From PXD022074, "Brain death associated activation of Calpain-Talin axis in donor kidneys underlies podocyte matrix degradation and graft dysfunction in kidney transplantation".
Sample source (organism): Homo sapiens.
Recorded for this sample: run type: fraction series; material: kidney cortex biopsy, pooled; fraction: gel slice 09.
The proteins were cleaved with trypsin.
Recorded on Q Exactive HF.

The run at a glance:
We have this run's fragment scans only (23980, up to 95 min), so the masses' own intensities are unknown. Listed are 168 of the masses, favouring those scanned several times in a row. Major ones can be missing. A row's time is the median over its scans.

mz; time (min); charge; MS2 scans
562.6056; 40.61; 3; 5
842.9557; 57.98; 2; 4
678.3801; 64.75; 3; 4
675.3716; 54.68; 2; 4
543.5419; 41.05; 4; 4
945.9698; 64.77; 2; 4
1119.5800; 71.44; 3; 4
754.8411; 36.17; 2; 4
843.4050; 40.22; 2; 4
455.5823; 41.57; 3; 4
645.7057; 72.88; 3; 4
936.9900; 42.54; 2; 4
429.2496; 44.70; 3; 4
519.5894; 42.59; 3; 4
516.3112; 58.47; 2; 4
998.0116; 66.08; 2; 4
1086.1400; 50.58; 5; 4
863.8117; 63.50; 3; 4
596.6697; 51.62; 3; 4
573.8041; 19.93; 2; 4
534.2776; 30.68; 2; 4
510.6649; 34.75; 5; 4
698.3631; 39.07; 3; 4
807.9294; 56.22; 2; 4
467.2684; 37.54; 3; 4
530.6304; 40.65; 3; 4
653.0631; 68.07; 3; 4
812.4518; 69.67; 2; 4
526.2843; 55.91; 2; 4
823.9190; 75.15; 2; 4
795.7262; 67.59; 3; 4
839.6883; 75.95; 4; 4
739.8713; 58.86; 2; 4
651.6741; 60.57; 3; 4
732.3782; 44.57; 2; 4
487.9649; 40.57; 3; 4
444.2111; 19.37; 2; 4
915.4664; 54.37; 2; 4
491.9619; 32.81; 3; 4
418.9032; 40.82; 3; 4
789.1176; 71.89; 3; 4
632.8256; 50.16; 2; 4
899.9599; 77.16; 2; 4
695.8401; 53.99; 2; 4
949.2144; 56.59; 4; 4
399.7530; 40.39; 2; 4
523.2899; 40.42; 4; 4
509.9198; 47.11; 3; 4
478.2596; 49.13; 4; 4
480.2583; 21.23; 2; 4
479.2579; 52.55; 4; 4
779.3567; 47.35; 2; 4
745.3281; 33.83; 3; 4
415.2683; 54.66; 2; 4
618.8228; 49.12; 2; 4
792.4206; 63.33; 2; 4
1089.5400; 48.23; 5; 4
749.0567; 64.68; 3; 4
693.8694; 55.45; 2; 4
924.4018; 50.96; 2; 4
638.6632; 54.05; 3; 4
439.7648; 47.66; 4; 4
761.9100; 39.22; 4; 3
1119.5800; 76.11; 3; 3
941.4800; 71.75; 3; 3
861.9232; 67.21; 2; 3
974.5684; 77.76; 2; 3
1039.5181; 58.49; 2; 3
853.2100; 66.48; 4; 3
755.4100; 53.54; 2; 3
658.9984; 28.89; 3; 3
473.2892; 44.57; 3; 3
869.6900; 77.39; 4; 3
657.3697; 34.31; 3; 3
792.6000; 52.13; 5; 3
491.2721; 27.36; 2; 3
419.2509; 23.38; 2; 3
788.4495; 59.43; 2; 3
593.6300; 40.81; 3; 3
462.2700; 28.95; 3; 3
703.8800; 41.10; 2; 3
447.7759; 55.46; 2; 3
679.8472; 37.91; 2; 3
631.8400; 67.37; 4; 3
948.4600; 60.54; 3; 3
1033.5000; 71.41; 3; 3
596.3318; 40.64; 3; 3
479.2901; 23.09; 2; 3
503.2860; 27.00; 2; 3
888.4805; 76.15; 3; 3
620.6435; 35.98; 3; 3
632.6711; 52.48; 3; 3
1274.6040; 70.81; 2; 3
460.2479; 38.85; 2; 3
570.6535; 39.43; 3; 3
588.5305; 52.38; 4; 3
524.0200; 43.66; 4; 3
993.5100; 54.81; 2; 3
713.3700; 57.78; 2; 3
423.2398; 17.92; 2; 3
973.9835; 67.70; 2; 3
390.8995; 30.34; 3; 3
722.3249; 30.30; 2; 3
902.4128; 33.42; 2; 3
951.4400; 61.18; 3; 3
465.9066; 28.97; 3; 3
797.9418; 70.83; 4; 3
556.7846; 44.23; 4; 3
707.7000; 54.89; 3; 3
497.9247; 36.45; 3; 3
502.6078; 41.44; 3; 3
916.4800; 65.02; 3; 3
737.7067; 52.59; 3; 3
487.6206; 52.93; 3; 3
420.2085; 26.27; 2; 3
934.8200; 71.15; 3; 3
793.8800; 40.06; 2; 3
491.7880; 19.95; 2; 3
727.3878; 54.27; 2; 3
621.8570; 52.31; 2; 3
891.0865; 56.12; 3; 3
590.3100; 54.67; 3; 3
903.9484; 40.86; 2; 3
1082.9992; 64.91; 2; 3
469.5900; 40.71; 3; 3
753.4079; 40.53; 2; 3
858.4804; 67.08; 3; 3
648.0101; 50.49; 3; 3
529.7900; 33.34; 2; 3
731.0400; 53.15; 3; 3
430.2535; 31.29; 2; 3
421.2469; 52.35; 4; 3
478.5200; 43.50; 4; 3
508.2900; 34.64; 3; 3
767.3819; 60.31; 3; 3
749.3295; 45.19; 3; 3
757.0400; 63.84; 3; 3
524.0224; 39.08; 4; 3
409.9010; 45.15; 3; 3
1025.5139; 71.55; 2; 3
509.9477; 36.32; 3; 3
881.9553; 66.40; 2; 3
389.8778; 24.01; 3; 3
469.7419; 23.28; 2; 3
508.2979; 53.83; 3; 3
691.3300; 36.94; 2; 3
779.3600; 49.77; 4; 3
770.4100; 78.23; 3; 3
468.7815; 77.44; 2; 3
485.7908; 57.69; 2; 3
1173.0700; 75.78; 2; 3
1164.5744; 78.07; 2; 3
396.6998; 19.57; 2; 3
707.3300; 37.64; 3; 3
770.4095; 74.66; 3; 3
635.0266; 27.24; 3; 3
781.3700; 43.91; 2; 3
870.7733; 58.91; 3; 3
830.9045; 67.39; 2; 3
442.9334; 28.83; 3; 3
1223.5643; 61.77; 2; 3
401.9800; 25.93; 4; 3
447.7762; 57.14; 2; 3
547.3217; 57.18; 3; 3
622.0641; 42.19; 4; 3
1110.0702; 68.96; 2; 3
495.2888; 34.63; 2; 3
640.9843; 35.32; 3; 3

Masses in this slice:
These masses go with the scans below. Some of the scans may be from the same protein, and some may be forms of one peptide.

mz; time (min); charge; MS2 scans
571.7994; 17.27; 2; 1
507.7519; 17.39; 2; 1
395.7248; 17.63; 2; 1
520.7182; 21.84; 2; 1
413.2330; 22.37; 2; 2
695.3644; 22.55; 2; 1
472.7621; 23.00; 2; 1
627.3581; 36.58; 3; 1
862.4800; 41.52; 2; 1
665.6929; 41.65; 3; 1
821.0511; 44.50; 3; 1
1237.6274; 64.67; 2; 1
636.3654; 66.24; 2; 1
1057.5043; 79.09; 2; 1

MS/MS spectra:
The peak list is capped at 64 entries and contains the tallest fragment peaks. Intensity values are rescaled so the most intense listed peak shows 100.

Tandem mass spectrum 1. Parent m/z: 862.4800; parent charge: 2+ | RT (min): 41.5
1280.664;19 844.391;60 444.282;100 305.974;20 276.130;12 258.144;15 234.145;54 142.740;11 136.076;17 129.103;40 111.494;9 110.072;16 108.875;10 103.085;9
Explained peaks: 234.145 y2, 444.282 y4, 258.144 b2, 1280.664 b12, 129.103 y1-H2O
Proposed peptide: KENGPVVETVQVPLSK
Match confidence: 60%

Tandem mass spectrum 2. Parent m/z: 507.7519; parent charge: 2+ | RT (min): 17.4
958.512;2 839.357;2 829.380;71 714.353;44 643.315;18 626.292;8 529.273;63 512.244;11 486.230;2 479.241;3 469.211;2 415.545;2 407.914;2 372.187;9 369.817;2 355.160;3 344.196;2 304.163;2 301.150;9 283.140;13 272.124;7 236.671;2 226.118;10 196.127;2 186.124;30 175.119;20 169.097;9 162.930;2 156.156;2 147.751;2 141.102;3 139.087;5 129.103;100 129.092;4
Explained peaks: 175.119 y1, 304.163 y2, 529.273 y4, 643.315 y5, 714.353 y6, 829.380 y7, 479.241 y8 2+, 186.124 b2, 301.150 b3, 372.187 b4, 486.230 b5, 512.244 y4-NH3, 626.292 y5-NH3, 169.097 b2-NH3, 283.140 b3-H2O, 355.160 b4-NH3, 226.118 internal PQ
Proposed peptide: GKDANPQER
Match confidence: 99%

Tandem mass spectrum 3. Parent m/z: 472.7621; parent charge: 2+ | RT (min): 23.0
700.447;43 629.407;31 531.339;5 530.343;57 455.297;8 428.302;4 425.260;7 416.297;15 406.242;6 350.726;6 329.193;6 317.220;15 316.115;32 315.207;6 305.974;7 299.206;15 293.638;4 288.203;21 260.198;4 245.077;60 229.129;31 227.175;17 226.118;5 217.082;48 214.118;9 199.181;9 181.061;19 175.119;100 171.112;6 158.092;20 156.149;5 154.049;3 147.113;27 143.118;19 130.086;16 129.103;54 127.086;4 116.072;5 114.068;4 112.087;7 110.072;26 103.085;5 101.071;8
Explained peaks: 175.119 y1, 288.203 y2, 416.297 y3, 530.343 y4, 629.407 y5, 315.207 y5 2+, 700.447 y6, 350.726 y6 2+, 245.077 b2, 316.115 b3, 158.092 y1-NH3, 406.242 y7-H2O 2+, 217.082 a2, 143.118 internal AV-CO, 171.112 internal AV, 214.118 internal VN, 455.297 internal VNKI, 112.087 imm(R-NH3)
Proposed peptide: DEAVNKIR
Match confidence: 99%

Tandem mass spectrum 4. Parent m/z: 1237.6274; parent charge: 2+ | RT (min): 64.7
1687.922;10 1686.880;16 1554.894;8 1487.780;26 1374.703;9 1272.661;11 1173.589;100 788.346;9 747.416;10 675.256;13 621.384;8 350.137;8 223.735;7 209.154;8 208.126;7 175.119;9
Explained peaks: 175.119 y1, 747.416 y7, 1173.589 y11, 1272.661 y12, 1686.880 y16, 675.256 b6, 788.346 b7
Proposed peptide: TDSDQQISILTVPAEEPGTFAVR
Match confidence: 90%

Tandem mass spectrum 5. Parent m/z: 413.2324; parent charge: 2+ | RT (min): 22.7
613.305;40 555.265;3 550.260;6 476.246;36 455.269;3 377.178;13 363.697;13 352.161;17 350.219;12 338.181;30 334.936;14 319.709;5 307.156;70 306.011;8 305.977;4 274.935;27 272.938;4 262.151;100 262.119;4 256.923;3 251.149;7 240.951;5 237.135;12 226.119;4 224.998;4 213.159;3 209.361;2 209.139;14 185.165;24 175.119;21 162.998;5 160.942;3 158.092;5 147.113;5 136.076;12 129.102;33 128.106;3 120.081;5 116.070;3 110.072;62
Explained peaks: 175.119 y1, 262.151 y2, 377.178 y3, 476.246 y4, 613.305 y5, 307.156 y5 2+, 363.697 y6 2+, 213.159 b2, 350.219 b3, 158.092 y1-NH3, 185.165 a2, 209.139 internal HV-CO, 237.135 internal HV, 251.149 internal LH, 352.161 internal HVD, 110.072 imm(H)
Proposed peptide: VLHVDSR
Match confidence: 99%

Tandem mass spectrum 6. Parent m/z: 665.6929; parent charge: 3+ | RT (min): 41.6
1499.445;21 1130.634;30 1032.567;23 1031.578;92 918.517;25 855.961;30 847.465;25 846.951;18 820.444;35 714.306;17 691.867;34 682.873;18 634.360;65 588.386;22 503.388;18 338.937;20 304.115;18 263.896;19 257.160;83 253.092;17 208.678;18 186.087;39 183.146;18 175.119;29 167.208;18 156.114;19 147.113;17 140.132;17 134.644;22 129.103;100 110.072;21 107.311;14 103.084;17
Explained peaks: 175.119 y1, 588.386 y5, 918.517 y8, 1031.578 y9, 1130.634 y10, 634.360 y11 2+, 691.867 y12 2+, 820.444 y15 2+, 855.961 y16 2+, 186.087 b3, 682.873 y12-H2O 2+, 846.951 y16-H2O 2+, 253.092 internal N[Deamidated]H, 110.072 imm(H)
Proposed peptide: AGGVASGLN[Deamidated]HVLTNDLTAKR
Match confidence: 98%

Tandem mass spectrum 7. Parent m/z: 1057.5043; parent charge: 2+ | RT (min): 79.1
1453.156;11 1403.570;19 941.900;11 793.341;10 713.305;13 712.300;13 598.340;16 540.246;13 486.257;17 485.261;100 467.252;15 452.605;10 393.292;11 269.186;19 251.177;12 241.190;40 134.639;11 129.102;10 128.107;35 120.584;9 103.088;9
Explained peaks: 540.246 y4, 712.300 y6, 1403.570 y12, 269.186 b2, 485.261 b4, 598.340 b5, 129.102 y1-H2O, 251.177 b2-H2O, 467.252 b4-H2O, 128.107 a1, 241.190 a2
Proposed peptide: [Acetyl]-LLTDILGIEDYNGDMDFK
Match confidence: 40%

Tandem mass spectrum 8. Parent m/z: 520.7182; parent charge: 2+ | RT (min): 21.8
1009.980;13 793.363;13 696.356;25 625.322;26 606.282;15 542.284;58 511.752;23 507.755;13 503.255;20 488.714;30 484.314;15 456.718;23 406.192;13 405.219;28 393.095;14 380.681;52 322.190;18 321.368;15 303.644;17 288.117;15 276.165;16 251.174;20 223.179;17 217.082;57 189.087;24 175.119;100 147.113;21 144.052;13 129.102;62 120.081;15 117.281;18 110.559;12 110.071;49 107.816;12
Explained peaks: 175.119 y1, 322.190 y2, 606.282 y4, 303.644 y4 2+, 217.082 b2, 288.117 b3, 542.284 y4-CH4SO, 189.087 a2, 110.071 imm(H), 120.081 imm(F)
Proposed peptide: TDAM[Oxidation]HM[Oxidation]FR
Match confidence: 99%

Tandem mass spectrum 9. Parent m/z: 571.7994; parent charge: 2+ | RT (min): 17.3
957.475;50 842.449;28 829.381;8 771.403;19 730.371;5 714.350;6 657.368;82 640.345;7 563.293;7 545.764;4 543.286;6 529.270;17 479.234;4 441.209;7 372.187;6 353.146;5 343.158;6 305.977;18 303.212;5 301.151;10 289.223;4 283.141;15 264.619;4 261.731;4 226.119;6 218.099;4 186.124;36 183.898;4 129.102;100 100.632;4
Against scan 2, this peptide measures about 128.10 Da heavier. The peaks in common include scan 2's b2, b3 and b4. Moved by the same mass: that scan's y1 to 303.212 (y2 here), y4 to 657.368 (y5 here), y5 to 771.403 (y6 here), y6 to 842.449 (y7 here), y7 to 957.475 (y8 here).
Explained peaks: 303.212 y2, 657.368 y5, 771.403 y6, 842.449 y7, 957.475 y8, 479.234 y8 2+, 543.286 y9 2+, 186.124 b2, 301.151 b3, 372.187 b4, 129.102 y1-H2O, 640.345 y5-NH3, 283.141 b3-H2O, 563.293 precursor-NH3 2+, 226.119 internal PQ
Proposed peptide: GKDANPQERK
Match confidence: 99%

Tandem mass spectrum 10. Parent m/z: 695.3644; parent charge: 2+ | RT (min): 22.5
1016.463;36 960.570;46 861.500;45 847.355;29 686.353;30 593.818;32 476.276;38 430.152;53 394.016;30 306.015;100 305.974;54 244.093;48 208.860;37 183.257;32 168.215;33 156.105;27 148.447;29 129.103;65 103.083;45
Explained peaks: 476.276 y4, 861.500 y7, 960.570 y8, 430.152 b4, 129.103 y1-H2O, 593.818 y10-NH3 2+, 686.353 precursor-H2O 2+
Proposed peptide: DANEVEKKESLK
Match confidence: 90%

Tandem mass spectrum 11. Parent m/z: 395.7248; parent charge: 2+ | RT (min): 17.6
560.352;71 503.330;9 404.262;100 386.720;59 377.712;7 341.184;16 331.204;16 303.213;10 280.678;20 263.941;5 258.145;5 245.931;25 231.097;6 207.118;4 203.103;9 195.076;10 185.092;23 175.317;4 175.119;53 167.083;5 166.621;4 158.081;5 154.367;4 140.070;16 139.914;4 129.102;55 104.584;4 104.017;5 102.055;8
Explained peaks: 175.119 y1, 303.213 y2, 404.262 y3, 503.330 y4, 560.352 y5, 280.678 y5 2+, 331.204 y6 2+, 231.097 b2, 102.055 a1, 203.103 a2, 386.720 precursor-H2O 2+, 258.145 internal TGV
Proposed peptide: ETGVTKR
Match confidence: 99%

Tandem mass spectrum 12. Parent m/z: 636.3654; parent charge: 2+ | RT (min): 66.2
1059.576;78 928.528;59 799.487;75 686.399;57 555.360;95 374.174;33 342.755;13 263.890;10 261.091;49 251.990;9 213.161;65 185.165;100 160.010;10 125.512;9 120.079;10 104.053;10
Explained peaks: 555.360 y5, 686.399 y6, 799.487 y7, 928.528 y8, 1059.576 y9, 213.161 b2, 185.165 a2, 261.091 internal ME, 374.174 internal MEL, 104.053 imm(M)
Proposed peptide: LVMELMPIGLR
Match confidence: 99%

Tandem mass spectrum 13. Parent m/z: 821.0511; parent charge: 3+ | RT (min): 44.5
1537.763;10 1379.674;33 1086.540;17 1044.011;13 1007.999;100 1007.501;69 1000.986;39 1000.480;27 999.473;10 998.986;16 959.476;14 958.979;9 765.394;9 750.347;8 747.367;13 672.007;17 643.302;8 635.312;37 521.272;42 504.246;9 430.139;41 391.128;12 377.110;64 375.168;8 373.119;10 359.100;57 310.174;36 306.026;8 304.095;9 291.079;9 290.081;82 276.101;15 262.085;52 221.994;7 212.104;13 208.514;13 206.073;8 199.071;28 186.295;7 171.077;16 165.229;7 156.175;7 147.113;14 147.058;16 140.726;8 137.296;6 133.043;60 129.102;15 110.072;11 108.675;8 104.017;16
Explained peaks: 147.113 y1, 310.174 y2, 521.272 y4, 635.312 y5, 750.347 y6, 765.394 y12 2+, 958.979 y16 2+, 1007.501 y17 2+, 1086.540 y19 2+, 290.081 b2, 377.110 b3, 129.102 y1-H2O, 504.246 y4-NH3, 998.986 y17-NH3 2+, 359.100 b3-H2O, 430.139 b4-H2O, 133.043 a1, 262.085 a2, 212.104 internal NP, 375.168 internal PNY, 959.476 y16 2+ 13C, 1007.999 y17 2+ 13C
Proposed peptide: C[Carbamidomethyl]ESAPGC[Propionamide]GVWQRPVIDNPNYK
Match confidence: 70%

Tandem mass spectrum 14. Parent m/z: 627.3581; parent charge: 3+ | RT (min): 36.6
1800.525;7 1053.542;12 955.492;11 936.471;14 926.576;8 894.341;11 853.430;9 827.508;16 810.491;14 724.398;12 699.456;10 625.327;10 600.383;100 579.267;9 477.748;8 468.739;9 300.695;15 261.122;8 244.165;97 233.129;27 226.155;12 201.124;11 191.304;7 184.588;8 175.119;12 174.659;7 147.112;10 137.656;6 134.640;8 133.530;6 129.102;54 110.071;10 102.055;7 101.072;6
Explained peaks: 175.119 y1, 600.383 y5, 300.695 y5 2+, 699.456 y6, 827.508 y7, 926.576 y8, 625.327 b6, 724.398 b7, 853.430 b8, 477.748 b9 2+, 1053.542 b10, 810.491 y7-NH3, 936.471 b9-H2O, 468.739 b9-H2O 2+, 201.124 internal TV, 101.072 imm(Q), 102.055 imm(E)
Proposed peptide: KENGPVVETVQVPLSKR
Match confidence: 99%

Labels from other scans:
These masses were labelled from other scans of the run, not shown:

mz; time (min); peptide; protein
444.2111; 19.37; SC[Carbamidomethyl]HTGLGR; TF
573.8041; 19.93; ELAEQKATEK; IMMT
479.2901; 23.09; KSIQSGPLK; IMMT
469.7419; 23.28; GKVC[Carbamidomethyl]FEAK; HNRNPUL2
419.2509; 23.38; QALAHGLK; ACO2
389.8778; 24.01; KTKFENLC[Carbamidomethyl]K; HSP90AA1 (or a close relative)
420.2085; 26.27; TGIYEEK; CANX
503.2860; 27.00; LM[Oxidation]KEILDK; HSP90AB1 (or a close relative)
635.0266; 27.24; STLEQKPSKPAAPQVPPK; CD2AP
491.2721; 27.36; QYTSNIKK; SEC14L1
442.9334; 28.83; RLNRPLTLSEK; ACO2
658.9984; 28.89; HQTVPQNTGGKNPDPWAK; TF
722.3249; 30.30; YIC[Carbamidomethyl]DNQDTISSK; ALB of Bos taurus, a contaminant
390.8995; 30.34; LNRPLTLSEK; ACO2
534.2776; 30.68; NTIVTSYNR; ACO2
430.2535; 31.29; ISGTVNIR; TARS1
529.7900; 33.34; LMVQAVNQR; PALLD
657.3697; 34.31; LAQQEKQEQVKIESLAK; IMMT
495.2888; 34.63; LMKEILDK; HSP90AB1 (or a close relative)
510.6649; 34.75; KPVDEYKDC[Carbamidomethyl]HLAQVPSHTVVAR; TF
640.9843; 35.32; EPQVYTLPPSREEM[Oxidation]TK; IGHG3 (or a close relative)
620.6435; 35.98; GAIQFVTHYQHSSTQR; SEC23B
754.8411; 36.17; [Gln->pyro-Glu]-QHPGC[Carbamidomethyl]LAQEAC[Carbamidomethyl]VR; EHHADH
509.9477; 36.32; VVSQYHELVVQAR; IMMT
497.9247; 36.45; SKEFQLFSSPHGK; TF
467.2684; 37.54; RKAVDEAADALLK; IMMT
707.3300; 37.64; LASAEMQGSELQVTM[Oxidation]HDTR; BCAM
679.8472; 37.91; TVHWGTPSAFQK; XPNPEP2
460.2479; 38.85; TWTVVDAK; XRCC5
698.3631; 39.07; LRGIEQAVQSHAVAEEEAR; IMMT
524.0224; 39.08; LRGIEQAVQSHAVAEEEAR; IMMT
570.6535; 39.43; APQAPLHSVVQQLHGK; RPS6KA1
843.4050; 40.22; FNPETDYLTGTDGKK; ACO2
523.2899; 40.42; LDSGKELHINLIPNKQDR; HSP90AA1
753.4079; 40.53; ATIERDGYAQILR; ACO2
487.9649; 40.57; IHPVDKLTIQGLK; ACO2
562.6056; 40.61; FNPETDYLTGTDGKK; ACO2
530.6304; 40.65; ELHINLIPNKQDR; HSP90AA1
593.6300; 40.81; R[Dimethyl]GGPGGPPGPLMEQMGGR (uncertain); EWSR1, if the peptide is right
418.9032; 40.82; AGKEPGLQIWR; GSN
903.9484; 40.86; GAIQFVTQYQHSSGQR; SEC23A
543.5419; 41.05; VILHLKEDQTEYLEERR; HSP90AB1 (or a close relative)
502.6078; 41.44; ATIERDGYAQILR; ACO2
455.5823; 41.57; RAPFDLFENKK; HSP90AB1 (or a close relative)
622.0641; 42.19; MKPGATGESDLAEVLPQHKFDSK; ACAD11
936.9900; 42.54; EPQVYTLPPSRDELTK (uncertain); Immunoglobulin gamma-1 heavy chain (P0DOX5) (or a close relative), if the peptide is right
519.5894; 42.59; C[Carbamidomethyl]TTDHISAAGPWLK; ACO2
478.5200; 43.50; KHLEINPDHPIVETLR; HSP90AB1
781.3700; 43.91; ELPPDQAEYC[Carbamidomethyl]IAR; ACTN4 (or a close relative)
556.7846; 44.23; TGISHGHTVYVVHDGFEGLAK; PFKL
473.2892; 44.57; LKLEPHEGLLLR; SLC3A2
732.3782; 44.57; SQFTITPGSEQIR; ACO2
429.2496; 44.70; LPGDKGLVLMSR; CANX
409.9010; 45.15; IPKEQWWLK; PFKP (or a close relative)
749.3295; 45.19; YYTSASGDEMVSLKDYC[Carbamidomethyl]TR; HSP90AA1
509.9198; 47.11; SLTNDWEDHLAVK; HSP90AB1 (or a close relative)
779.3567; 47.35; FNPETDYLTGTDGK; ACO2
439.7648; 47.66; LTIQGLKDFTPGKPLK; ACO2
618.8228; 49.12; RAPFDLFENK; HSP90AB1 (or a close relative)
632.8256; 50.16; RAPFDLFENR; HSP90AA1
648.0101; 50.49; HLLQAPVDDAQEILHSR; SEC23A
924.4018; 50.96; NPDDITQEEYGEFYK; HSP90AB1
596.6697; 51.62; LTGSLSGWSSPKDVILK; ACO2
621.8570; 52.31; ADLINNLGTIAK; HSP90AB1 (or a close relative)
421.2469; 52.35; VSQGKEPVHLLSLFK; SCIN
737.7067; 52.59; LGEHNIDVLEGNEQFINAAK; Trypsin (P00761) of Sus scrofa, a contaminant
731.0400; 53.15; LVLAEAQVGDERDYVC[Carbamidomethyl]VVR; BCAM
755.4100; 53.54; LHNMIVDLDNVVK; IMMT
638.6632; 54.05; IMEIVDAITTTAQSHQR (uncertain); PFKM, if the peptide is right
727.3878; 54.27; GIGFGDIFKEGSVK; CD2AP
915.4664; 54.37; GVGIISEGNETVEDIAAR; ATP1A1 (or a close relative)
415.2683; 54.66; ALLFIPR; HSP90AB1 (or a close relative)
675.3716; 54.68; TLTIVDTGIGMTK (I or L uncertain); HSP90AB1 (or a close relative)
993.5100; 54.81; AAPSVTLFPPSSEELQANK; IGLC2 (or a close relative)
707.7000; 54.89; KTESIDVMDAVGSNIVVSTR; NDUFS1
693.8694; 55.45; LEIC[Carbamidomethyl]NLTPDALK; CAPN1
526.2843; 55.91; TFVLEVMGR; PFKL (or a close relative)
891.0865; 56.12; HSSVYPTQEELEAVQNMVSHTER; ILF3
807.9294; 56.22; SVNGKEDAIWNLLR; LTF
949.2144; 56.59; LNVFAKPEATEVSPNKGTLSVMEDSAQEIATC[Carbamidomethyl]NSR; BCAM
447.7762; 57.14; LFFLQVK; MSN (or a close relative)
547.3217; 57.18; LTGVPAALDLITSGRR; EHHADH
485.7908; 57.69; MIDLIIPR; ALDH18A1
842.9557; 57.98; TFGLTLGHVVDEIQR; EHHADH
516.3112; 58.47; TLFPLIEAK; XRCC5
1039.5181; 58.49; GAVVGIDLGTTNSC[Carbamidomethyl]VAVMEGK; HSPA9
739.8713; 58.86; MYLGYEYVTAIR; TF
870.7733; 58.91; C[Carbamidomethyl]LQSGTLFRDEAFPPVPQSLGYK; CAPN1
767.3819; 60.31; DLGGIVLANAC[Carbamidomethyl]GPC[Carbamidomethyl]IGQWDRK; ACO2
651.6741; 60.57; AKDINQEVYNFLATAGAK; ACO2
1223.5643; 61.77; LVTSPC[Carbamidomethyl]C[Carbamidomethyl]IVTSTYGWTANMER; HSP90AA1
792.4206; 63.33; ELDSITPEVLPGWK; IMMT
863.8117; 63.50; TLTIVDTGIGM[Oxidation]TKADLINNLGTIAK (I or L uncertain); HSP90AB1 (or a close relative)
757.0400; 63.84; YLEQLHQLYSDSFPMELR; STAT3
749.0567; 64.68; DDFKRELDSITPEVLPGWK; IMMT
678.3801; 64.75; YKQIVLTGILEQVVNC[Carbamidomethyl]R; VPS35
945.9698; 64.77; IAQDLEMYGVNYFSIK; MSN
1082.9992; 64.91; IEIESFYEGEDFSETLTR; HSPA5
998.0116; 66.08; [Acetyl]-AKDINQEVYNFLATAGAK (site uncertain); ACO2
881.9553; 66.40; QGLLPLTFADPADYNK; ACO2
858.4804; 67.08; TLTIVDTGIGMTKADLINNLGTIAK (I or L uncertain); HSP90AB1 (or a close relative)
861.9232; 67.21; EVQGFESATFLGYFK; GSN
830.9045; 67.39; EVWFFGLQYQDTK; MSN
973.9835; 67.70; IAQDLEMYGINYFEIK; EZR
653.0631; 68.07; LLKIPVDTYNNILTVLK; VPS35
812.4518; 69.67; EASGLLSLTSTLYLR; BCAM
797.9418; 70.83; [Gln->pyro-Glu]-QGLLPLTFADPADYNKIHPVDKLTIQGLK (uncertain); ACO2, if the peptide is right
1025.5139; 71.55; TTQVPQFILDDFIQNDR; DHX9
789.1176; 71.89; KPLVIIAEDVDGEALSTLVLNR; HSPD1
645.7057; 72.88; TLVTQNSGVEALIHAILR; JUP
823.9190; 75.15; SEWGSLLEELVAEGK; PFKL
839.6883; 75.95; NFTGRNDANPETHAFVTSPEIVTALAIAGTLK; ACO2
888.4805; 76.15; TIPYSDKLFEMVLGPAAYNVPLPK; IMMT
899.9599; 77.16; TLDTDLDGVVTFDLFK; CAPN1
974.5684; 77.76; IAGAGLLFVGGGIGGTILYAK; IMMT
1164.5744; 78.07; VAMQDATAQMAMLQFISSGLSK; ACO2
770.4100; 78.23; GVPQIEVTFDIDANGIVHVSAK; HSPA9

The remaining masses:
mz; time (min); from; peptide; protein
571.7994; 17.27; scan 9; GKDANPQERK; SCIN
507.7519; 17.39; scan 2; GKDANPQER; SCIN
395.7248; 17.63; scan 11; ETGVTKR; PNPT1
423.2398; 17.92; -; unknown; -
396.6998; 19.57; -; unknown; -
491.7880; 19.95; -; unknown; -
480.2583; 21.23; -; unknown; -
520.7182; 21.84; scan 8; TDAM[Oxidation]HM[Oxidation]FR; SLC5A10
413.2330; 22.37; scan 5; VLHVDSR; CHM
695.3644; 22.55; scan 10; DANEVEKKESLK; SCIN
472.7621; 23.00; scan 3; DEAVNKIR; PNPT1
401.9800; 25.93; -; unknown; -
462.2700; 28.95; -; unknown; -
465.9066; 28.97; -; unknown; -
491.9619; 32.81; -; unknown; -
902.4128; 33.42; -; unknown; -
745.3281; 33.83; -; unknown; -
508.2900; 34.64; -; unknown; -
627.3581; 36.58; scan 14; KENGPVVETVQVPLSKR; PNPT1
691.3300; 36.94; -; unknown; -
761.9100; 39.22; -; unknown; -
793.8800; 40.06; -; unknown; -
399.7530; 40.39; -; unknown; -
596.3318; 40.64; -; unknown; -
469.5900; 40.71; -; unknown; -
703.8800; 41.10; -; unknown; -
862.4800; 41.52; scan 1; KENGPVVETVQVPLSK (uncertain); PNPT1, if the peptide is right
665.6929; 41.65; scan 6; AGGVASGLN[Deamidated]HVLTNDLTAKR; SCIN
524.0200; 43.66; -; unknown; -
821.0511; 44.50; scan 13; C[Carbamidomethyl]ESAPGC[Propionamide]GVWQRPVIDNPNYK (uncertain); CANX, if the peptide is right
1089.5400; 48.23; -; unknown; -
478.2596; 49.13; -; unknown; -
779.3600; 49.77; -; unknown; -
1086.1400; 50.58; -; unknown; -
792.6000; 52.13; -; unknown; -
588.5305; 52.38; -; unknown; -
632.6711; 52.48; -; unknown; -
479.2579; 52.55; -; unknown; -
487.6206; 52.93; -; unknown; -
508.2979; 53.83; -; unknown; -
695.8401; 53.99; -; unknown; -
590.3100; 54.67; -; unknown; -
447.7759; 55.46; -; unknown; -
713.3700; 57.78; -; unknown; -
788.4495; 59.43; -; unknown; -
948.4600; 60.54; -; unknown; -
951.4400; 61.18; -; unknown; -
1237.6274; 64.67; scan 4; TDSDQQISILTVPAEEPGTFAVR; CHM
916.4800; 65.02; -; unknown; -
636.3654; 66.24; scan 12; LVMELMPIGLR; SLC5A10
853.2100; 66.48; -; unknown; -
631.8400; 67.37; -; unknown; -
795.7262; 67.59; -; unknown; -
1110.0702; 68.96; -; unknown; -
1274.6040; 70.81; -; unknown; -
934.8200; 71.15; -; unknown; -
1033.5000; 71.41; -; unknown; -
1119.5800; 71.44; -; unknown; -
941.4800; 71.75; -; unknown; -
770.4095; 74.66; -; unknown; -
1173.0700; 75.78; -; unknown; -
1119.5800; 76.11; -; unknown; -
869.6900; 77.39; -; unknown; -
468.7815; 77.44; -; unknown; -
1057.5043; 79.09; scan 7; [Acetyl]-LLTDILGIEDYNGDMDFK (only a guess); PNPT1, if the peptide is right

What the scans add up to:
- Scans 2, 6, 9 and 10: 4 peptides of Scinderin (SCIN, Q9Y6U3). These scans cover residues 119-138, 298-307 and 661-672 of its 715 residues.
- Scans 3, 11 and 14: 3 peptides of Polyribonucleotide nucleotidyltransferase 1, mitochondrial (PNPT1, Q8TCS8). These scans cover residues 265-271, 310-317 and 601-617 of its 783 residues. Scans 1 and 7 may belong here too.
- Scans 4 and 5: 2 peptides of Rab proteins geranylgeranyltransferase component A 1 (CHM, P24386). These scans cover residues 34-40 and 466-488 of its 653 residues.
- Scans 8 and 12: 2 peptides of Sodium/mannose cotransporter SLC5A10 (SLC5A10, A0PJK1). These scans cover residues 247-254 and 356-366 of its 596 residues.